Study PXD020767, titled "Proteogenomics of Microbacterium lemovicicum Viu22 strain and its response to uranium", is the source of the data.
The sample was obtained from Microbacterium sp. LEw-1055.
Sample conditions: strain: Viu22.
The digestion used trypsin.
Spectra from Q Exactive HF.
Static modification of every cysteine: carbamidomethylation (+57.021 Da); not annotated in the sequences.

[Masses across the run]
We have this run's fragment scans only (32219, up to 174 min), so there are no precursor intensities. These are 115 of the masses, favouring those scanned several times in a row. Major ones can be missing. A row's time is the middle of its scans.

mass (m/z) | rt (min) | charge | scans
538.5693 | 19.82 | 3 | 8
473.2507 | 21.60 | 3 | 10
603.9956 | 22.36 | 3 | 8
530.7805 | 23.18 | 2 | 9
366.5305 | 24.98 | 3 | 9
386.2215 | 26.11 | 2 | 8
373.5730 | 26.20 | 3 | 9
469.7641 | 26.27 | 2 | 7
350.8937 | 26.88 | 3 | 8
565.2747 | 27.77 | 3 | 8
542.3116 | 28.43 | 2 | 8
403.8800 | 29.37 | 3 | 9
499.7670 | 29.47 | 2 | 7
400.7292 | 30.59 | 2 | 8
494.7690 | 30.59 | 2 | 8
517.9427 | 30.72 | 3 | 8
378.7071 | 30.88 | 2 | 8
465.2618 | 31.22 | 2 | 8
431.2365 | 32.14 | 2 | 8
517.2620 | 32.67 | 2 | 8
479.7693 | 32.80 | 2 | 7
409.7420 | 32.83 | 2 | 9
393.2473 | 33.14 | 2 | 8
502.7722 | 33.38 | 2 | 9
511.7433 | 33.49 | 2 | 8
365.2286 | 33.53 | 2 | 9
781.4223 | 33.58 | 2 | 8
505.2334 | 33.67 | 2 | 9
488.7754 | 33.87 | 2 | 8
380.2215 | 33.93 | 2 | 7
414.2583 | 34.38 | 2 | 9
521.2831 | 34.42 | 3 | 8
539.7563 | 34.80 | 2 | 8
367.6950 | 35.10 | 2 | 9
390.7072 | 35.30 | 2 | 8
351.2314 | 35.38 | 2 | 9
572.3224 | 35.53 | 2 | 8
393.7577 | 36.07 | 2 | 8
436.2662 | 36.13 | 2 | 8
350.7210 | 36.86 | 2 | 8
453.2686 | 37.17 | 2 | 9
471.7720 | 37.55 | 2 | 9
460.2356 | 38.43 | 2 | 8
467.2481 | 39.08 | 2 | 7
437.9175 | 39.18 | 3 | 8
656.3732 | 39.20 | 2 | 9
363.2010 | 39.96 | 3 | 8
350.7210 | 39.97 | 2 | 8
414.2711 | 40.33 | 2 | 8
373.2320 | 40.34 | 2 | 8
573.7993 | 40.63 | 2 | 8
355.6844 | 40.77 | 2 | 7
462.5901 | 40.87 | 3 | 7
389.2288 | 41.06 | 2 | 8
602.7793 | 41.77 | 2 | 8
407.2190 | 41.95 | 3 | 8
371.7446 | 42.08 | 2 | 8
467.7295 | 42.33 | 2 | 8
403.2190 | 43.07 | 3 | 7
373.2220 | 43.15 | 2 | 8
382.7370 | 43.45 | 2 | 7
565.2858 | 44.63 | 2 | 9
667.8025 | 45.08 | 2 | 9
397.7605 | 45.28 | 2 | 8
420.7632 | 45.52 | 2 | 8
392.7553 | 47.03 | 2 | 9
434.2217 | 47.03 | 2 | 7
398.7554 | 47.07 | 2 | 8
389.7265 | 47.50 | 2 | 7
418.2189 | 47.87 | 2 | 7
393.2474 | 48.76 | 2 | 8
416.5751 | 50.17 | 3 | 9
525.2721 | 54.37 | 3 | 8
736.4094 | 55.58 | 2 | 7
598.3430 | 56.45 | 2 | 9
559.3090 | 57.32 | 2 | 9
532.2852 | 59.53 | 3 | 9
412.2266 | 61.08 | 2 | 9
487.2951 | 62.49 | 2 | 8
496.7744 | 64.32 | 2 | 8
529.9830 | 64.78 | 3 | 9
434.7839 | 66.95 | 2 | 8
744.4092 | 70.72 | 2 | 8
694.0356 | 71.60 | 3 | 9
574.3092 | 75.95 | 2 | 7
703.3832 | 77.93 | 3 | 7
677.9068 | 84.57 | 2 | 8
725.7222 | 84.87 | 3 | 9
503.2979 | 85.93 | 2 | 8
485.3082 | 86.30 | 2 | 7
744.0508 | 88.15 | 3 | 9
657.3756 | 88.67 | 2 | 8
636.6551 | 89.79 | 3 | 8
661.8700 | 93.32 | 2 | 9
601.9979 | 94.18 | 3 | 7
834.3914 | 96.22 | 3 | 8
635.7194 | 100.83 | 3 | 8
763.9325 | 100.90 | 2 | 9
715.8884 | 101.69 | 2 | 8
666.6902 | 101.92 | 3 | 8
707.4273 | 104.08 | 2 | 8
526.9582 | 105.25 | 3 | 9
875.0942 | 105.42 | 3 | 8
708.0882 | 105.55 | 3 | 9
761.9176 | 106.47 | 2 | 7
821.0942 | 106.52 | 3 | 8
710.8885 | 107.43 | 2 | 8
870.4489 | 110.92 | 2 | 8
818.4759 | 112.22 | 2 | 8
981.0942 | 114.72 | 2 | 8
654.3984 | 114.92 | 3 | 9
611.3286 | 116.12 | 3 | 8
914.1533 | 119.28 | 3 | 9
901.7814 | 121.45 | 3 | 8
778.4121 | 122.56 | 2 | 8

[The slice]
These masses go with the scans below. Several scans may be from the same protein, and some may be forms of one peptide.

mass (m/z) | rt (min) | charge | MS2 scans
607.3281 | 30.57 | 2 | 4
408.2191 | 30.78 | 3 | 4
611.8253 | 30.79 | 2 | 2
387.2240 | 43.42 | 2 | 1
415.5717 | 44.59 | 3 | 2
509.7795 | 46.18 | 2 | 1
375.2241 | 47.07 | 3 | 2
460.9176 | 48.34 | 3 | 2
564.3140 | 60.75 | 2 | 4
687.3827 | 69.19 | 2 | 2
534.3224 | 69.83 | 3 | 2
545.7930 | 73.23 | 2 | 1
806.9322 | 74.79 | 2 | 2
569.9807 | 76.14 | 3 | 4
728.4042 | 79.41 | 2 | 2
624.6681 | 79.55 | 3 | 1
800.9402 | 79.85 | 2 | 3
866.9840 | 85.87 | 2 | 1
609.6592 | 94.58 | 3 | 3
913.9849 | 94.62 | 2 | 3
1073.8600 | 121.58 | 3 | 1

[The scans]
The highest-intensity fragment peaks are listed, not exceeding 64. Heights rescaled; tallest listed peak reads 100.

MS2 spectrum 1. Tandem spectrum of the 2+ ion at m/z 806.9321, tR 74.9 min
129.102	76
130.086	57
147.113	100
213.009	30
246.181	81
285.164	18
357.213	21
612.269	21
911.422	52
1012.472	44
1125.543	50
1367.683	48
Best match: AGRPDDAIDTLIEVK
Assignment confidence: 99%
Peak labels: 147.113 y1; 246.181 y2; 129.102 y1-H2O; 130.086 y1-NH3; 911.422 b9; 1125.543 b11; 1367.683 b13; 1012.472 b10; 612.269 b6; 357.213 y3-H2O; 285.164 b3

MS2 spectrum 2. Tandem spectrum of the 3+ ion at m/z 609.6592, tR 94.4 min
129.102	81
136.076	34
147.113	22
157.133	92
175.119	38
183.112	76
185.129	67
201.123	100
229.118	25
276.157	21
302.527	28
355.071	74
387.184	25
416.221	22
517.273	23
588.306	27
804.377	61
Best match: AIAADIVAQGLSEATSPGR
Assignment confidence: 90%
Peak labels: 201.123 LS internal; 157.133 a2; 183.112 LS-H2O internal; 185.129 b2; 804.377 y8; 175.119 y1; 588.306 y6; 229.118 DI internal; 387.184 GLSE internal; 517.273 y5; 416.221 y4

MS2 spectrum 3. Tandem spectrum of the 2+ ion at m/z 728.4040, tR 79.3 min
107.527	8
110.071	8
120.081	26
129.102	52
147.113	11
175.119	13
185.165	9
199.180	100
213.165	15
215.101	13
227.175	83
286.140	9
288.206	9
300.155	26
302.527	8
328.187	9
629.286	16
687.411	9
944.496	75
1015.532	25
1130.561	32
Best match: ILVDAPCTGLGALR
Assignment confidence: 70%
Could also be: ILVDAPCTGIGALR - 30%
The sequence fits with Ile and with Leu.
Protein: Methyltransferase (NS220_00410, A0A147F2A8, Microbacterium testaceum)
Peak labels, taking the likeliest candidate: 199.180 a2; 227.175 b2; 944.496 y9; 1130.561 y11; 1015.532 y10; 215.101 VD internal; 175.119 y1; 328.187 LVD internal; 687.411 y7; 288.206 y2; 286.140 VDA internal

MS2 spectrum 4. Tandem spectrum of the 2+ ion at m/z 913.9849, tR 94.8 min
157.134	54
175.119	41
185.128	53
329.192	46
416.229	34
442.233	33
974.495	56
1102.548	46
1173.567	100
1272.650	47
Same neutral mass as scan 2, at another charge and at about the same time. Shared peaks include scan 2's b2, y1 and y4.
Best match: AIAADIVAQGLSEATSPGR
Assignment confidence: 99%
Peak labels: 974.495 y10; 157.134 a2; 185.128 b2; 1272.650 y13; 329.192 y3; 1102.548 y11; 175.119 y1; 416.229 y4; 442.233 b5

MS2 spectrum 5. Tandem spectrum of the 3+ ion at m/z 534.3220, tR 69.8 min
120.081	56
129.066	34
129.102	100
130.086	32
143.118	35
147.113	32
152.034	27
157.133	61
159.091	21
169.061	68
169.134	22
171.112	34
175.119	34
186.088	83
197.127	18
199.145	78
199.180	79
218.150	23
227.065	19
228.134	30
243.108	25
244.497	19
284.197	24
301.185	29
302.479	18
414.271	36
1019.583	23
Best match: GQGLLIGVALQHPVAK
Assignment confidence: 90%
Peak labels: 129.102 y1-H2O; 186.088 b2; 169.061 b2-NH3; 414.271 y4; 147.113 y1; 130.086 y1-NH3; 228.134 GVA internal; 243.108 b3; 284.197 GLL internal; 218.150 y2

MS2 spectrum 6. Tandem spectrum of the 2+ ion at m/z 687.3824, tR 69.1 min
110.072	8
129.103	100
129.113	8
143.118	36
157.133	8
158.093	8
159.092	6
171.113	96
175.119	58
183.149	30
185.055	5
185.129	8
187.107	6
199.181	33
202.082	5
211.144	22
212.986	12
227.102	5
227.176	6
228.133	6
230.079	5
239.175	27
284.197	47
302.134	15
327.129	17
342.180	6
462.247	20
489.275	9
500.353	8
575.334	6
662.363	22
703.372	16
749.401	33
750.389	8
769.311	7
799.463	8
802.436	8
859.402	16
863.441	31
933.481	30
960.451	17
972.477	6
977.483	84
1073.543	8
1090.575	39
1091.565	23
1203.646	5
Best match: VAIINNSSLGMVR
Assignment confidence: 99%
Protein: Acetolactate synthase (RSA3_10065, A0A147F774, Microbacterium testaceum)
Peak labels: 171.113 b2; 977.483 y9; 175.119 y1; 284.197 b3; 1090.575 y10; 143.118 a2; 199.181 II-CO internal; 749.401 y7; 863.441 y8; 662.363 y6; 462.247 y4; 960.451 y9-NH3; 1073.543 y10-NH3; 157.133 AI-CO internal; 185.129 AI internal; 158.093 y1-NH3; 129.113 imm(R); 342.180 INN internal; 227.176 II internal; 575.334 y5; 228.133 IN internal; 1203.646 y11; 202.082 NS internal

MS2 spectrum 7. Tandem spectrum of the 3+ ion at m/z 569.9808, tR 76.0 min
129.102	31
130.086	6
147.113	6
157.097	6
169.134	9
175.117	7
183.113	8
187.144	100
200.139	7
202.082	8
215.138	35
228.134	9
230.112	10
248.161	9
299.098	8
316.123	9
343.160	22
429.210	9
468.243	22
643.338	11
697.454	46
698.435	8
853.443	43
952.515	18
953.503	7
Best match: TLISNNIVGVTQGYTK
Assignment confidence: 90%
Peak labels: 187.144 a2; 853.443 y8; 215.138 b2; 129.102 y1-H2O; 468.243 y4; 952.515 y9; 643.338 b6; 230.112 TQ internal; 228.134 NI internal; 429.210 ISNN internal; 248.161 y2; 202.082 SN internal; 200.139 NI-CO internal; 157.097 VG internal; 147.113 y1; 130.086 y1-NH3

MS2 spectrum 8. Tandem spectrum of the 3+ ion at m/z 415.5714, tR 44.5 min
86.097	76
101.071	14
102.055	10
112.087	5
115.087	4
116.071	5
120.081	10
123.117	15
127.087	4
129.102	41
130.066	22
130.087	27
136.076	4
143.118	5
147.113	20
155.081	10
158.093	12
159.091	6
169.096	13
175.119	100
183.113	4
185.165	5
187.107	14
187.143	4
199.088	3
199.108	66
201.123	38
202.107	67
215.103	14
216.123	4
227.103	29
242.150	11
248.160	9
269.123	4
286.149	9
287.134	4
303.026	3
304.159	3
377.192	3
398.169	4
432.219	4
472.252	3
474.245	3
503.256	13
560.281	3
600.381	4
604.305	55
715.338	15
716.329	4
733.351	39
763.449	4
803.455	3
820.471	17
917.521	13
Best match: VDLPGYRPVTK
Assignment confidence: 99%
Protein: a variant or close relative of Acetolactate synthase (RSA3_10065, A0A147F774, Microbacterium testaceum)
Peak labels: 86.097 imm(L/I); 129.102 y1-H2O; 130.087 y1-NH3; 147.113 y1; 820.471 y7; 187.107 a2; 215.103 b2; 917.521 y8; 248.160 y2; 112.087 imm(R-NH3); 116.071 y2-NH3++; 136.076 imm(Y); 600.381 y5; 763.449 y6; 474.245 PGYR internal; 377.192 GYR internal

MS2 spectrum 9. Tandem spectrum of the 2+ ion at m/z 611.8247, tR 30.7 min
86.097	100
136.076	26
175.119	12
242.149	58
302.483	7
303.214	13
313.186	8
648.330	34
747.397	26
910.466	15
Best match: AGLAYVTEDRK
Assignment confidence: 99%
Peak labels: 86.097 imm(L/I); 242.149 b3; 648.330 y5; 747.397 y6; 136.076 imm(Y); 910.466 y7; 303.214 y2; 313.186 b4

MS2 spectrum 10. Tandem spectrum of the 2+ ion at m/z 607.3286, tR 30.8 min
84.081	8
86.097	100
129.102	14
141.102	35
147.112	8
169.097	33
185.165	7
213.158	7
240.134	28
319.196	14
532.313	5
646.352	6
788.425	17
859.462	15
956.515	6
Best match: GSLPAAANGGVTAK
Assignment confidence: 99%
Peak labels: 86.097 imm(L/I); 141.102 PA-CO internal; 169.097 PA internal; 240.134 b3-H2O; 788.425 y9; 859.462 y10; 129.102 y1-H2O; 319.196 y3; 147.112 y1; 84.081 imm(K-NH3); 956.515 y11; 646.352 y7; 532.313 y6

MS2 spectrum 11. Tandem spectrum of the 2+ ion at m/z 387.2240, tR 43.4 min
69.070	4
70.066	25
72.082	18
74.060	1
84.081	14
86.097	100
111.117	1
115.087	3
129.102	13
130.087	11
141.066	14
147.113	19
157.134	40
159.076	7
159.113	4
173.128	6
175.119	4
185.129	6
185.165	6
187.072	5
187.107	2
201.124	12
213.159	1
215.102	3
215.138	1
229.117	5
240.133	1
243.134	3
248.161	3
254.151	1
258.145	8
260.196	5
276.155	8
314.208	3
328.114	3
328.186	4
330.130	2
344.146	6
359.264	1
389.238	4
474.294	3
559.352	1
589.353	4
Best match: ADLDVIK
Assignment confidence: 98%
Protein: TIGR04028 family ABC transporter substrate-binding protein (NMQ05_12820, A0ACD4B392, Microbacterium maritypicum)
Peak labels: 86.097 imm(L/I); 147.113 y1; 72.082 imm(V); 84.081 imm(K-NH3); 129.102 y1-H2O; 201.124 DL-CO internal; 130.087 y1-NH3; 159.076 a2; 185.165 VI-CO internal; 344.146 DLD internal; 187.072 b2; 229.117 DL internal; 260.196 y2; 328.186 LDV internal; 215.102 DV internal; 474.294 y4; 187.107 DV-CO internal; 359.264 y3; 213.159 VI internal

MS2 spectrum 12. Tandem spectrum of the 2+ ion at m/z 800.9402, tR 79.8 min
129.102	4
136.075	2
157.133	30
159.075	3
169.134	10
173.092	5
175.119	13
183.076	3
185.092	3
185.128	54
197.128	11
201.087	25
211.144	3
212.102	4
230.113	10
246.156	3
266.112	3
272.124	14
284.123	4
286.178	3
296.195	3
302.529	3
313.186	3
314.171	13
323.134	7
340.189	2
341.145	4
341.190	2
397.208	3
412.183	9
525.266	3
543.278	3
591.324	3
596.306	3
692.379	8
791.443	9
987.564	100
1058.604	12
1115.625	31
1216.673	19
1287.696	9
Best match: LAEATGAPVVTTLMAR
Assignment confidence: 99%
Protein: Acetolactate synthase (RSA3_10065, A0A147F774, Microbacterium testaceum)
Peak labels: 987.564 y9; 185.128 b2; 1115.625 y11; 157.133 a2; 201.087 AE internal; 1216.673 y12; 272.124 AEA internal; 314.171 b3; 175.119 y1; 1058.604 y10; 197.128 PV internal; 230.113 ATG internal; 169.134 PV-CO internal; 791.443 y7; 692.379 y6; 173.092 AT internal; 212.102 ATG-H2O internal; 591.324 y5; 159.075 TG internal; 525.266 b6-H2O; 296.195 PVV internal; 246.156 y2; 286.178 a3; 596.306 b7-H2O; 543.278 b6; 183.076 AE-H2O internal

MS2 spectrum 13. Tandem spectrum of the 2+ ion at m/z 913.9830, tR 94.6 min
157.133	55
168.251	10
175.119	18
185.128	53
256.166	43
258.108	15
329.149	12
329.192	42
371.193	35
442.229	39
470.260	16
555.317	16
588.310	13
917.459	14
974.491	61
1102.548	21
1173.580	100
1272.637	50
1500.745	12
The same precursor as scan 4 and at about the same time. Recurring here: scan 4's b2, b5, y1, y3, y10 and y11.
Best match: AIAADIVAQGLSEATSPGR
Assignment confidence: 99%
Peak labels: 1173.580 y12; 974.491 y10; 157.133 a2; 185.128 b2; 256.166 b3; 329.192 y3; 442.229 b5; 371.193 IAAD internal; 1102.548 y11; 175.119 y1; 555.317 b6; 258.108 AAD internal; 917.459 y9; 588.310 y6

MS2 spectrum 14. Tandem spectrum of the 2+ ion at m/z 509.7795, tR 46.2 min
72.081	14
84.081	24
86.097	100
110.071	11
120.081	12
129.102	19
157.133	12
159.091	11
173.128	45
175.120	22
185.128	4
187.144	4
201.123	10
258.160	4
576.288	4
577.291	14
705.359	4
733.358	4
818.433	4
Best match: SILQSVSER
Assignment confidence: 99%
Peak labels: 86.097 imm(L/I); 173.128 a2; 175.120 y1; 72.081 imm(V); 577.291 y5; 201.123 b2; 705.359 y6; 818.433 y7

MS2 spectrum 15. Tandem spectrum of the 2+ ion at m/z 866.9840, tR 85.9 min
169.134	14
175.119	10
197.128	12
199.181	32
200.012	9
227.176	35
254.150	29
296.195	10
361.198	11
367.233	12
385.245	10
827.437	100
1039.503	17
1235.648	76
Best match: LLASLPVPDPVQQEAR
Assignment confidence: 90%
Peak labels: 827.437 y7; 1235.648 y11; 227.176 b2; 199.181 a2; 169.134 PV-CO internal; 367.233 b4-H2O; 197.128 PV internal; 175.119 y1; 385.245 b4

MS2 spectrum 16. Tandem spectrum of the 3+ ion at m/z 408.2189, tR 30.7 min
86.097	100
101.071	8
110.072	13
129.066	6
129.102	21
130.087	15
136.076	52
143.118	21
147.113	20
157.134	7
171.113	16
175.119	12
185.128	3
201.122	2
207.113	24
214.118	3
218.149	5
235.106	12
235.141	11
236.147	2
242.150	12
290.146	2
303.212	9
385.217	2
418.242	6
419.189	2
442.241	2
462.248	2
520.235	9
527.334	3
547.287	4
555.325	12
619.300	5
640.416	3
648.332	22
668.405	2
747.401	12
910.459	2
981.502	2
The same neutral mass as scan 9, in a different charge state and at about the same time. Recurring here: scan 9's b3, y2, y5, y6 and y7.
Best match: AGLAYVTEDRK
Assignment confidence: 99%
Peak labels: 86.097 imm(L/I); 136.076 imm(Y); 207.113 AY-CO internal; 648.332 y5; 129.102 y1-H2O; 143.118 GL-CO internal; 147.113 y1; 171.113 GL internal; 130.087 y1-NH3; 235.106 AY internal; 242.150 b3; 747.401 y6; 303.212 y2; 101.071 a2; 157.134 LA-CO internal; 418.242 y3; 129.066 b2; 547.287 y4; 185.128 LA internal; 981.502 y8; 201.122 VT internal; 910.459 y7

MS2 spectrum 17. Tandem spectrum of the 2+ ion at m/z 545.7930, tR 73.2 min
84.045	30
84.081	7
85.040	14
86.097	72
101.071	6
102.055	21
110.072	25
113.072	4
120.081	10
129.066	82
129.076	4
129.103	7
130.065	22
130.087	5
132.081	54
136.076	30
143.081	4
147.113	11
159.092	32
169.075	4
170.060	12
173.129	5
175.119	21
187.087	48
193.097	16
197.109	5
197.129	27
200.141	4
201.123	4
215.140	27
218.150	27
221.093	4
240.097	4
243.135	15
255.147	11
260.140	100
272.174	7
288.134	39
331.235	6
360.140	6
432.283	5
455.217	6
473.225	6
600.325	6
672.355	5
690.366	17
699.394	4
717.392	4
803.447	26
Best match: TWLEETLAK
Assignment confidence: 99%
Peak labels: 260.140 a2; 86.097 imm(L/I); 288.134 b2; 159.092 imm(W); 84.045 imm(E-H2O); 218.150 y2; 803.447 y7; 102.055 imm(E); 690.366 y6; 147.113 y1; 84.081 imm(K-NH3); 129.103 y1-H2O; 331.235 y3; 473.225 LEET internal; 360.140 EET internal; 130.087 y1-NH3; 432.283 y4; 672.355 y6-H2O; 200.141 y2-H2O; 201.123 y2-NH3

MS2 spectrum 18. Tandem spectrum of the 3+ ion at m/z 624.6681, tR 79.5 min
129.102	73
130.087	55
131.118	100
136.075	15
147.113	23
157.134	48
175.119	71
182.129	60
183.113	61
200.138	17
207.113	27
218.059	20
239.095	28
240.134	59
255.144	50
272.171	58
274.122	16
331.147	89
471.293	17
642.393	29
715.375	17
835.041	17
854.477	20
Best match: LCGLVFGDRPDSIAVPR
Assignment confidence: 65%
Could also be: something unlisted - 35%
Peak labels: 331.147 b3; 175.119 y1; 272.171 y2; 255.144 y2-NH3; 642.393 y6; 854.477 y8; 274.122 b2

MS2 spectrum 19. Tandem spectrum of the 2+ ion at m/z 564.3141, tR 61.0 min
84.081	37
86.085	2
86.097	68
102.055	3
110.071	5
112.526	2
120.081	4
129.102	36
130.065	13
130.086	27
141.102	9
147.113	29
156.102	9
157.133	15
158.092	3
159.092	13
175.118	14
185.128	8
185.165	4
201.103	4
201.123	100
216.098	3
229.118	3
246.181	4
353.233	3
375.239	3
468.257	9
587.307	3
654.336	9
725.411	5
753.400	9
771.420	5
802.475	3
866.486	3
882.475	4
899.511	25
Best match: TVDATKHISR
Assignment confidence: 45%
Could also be: something unlisted - 55%
Protein: Putative NAD(P)H nitroreductase (RSA3_14010, A0A147F4U7, Microbacterium testaceum), if the peptide is right
Peak labels: 201.123 b2; 86.097 imm(L/I); 84.081 imm(K-NH3); 175.118 y1; 468.257 b9-H2O++; 753.400 b7; 110.071 imm(H); 375.239 y3; 158.092 y1-NH3; 866.486 b8

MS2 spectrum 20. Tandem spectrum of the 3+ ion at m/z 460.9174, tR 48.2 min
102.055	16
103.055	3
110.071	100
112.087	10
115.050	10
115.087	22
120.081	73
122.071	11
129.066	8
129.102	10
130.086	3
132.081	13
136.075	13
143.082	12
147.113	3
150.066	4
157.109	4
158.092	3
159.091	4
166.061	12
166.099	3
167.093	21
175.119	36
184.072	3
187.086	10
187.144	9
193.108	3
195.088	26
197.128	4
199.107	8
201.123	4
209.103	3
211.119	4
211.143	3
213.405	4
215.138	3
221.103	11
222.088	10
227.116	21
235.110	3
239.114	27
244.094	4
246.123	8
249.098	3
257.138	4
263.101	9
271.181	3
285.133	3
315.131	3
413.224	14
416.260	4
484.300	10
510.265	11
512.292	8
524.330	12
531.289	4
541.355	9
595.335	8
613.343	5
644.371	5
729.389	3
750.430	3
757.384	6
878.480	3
Best match: THFDIPEPIRR
Assignment confidence: 90%
Peak labels: 110.071 imm(H); 120.081 imm(F); 175.119 y1; 239.114 b2; 102.055 imm(E); 524.330 y4-NH3; 221.103 b2-H2O; 112.087 imm(R-NH3); 263.101 FD internal; 541.355 y4; 211.119 a2; 157.109 y1-H2O; 257.138 HF-CO internal; 750.430 y6-NH3; 158.092 y1-NH3; 285.133 HF internal; 271.181 y4++; 235.110 FD-CO internal; 211.143 IP internal

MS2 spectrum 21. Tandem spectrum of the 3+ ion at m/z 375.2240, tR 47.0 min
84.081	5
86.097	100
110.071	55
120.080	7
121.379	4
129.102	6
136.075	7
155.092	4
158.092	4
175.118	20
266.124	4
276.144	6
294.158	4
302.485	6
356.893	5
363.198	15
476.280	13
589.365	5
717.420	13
Best match: LGVHQLLSTR
Assignment confidence: 99%
Protein: Methyltransferase (NS220_00410, A0A147F2A8, Microbacterium testaceum)
Peak labels: 86.097 imm(L/I); 110.071 imm(H); 175.118 y1; 363.198 y3; 717.420 y6; 476.280 y4; 589.365 y5; 158.092 y1-NH3; 266.124 HQ internal; 294.158 GVH internal

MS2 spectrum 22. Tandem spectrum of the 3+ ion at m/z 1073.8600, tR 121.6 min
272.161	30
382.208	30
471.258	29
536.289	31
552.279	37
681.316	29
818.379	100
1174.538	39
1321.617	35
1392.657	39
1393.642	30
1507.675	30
Best match: TVAQATSNAAAASVAGLDLDAFDAAVHEVYDR
Assignment confidence: 90%
Peak labels: 818.379 y6; 1392.657 y12; 1174.538 y10; 552.279 y4; 1321.617 y11; 1507.675 y13; 382.208 b4-H2O; 272.161 b3; 681.316 y5; 471.258 b5

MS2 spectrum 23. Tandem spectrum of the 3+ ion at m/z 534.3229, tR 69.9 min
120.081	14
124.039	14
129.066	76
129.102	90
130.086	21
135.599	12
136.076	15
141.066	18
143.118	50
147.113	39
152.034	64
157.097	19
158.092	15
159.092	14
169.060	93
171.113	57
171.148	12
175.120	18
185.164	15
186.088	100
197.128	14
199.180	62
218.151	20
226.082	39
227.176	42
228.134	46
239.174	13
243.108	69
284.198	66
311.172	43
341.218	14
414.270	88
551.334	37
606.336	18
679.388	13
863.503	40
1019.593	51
The same precursor as scan 5 and at about the same time. The peaks in common include that scan's b2, b3, y1, y2 and y4.
Best match: GQGLLIGVALQHPVAK
Assignment confidence: 99%
Peak labels: 186.088 b2; 169.060 b2-NH3; 129.102 y1-H2O; 414.270 y4; 243.108 b3; 284.198 GLL internal; 199.180 LL-CO internal; 171.113 GL internal; 1019.593 y10; 143.118 GL-CO internal; 228.134 GVA internal; 227.176 LL internal; 863.503 y8; 226.082 b3-NH3; 147.113 y1; 551.334 y5; 130.086 y1-NH3; 218.151 y2; 157.097 GV internal; 158.092 a2; 197.128 PV internal; 341.218 IGVA internal; 679.388 y6

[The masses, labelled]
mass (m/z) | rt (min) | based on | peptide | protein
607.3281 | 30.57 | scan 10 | GSLPAAANGGVTAK | -
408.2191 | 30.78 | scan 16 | AGLAYVTEDRK | -
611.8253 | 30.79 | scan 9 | AGLAYVTEDRK | -
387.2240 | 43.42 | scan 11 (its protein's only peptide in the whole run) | ADLDVIK | TIGR04028 family ABC transporter substrate-binding protein (A0ACD4B392) (rests on one peptide)
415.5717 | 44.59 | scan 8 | VDLPGYRPVTK | a variant or close relative of Acetolactate synthase (A0A147F774)
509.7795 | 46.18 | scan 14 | SILQSVSER | -
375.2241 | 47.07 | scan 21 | LGVHQLLSTR | Methyltransferase (A0A147F2A8)
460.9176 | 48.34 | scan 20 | THFDIPEPIRR | -
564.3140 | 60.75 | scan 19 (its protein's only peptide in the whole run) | TVDATKHISR (only a guess) | Putative NAD(P)H nitroreductase (A0A147F4U7), if the peptide is right (rests on one peptide)
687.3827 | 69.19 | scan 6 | VAIINNSSLGMVR | Acetolactate synthase (A0A147F774)
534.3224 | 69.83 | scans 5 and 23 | GQGLLIGVALQHPVAK | -
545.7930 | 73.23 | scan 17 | TWLEETLAK | -
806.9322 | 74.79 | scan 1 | AGRPDDAIDTLIEVK | -
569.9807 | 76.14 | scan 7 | TLISNNIVGVTQGYTK | -
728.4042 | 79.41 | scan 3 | ILVDAPCTGLGALR (I or L uncertain) | Methyltransferase (A0A147F2A8)
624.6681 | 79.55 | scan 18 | LCGLVFGDRPDSIAVPR (uncertain) | -
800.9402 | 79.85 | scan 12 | LAEATGAPVVTTLMAR | Acetolactate synthase (A0A147F774)
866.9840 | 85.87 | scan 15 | LLASLPVPDPVQQEAR | -
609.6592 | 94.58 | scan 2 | AIAADIVAQGLSEATSPGR | -
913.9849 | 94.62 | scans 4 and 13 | AIAADIVAQGLSEATSPGR | -
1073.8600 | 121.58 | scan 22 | TVAQATSNAAAASVAGLDLDAFDAAVHEVYDR | -

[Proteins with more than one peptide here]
- Scans 3 and 21: 2 peptides of Methyltransferase (NS220_00410, A0A147F2A8, Microbacterium testaceum). These scans cover residues 84-93 and 330-343 of its 457 residues.
- Scans 6, 8 and 12: 3 peptides of Acetolactate synthase (RSA3_10065, A0A147F774, Microbacterium testaceum) or of its close relatives.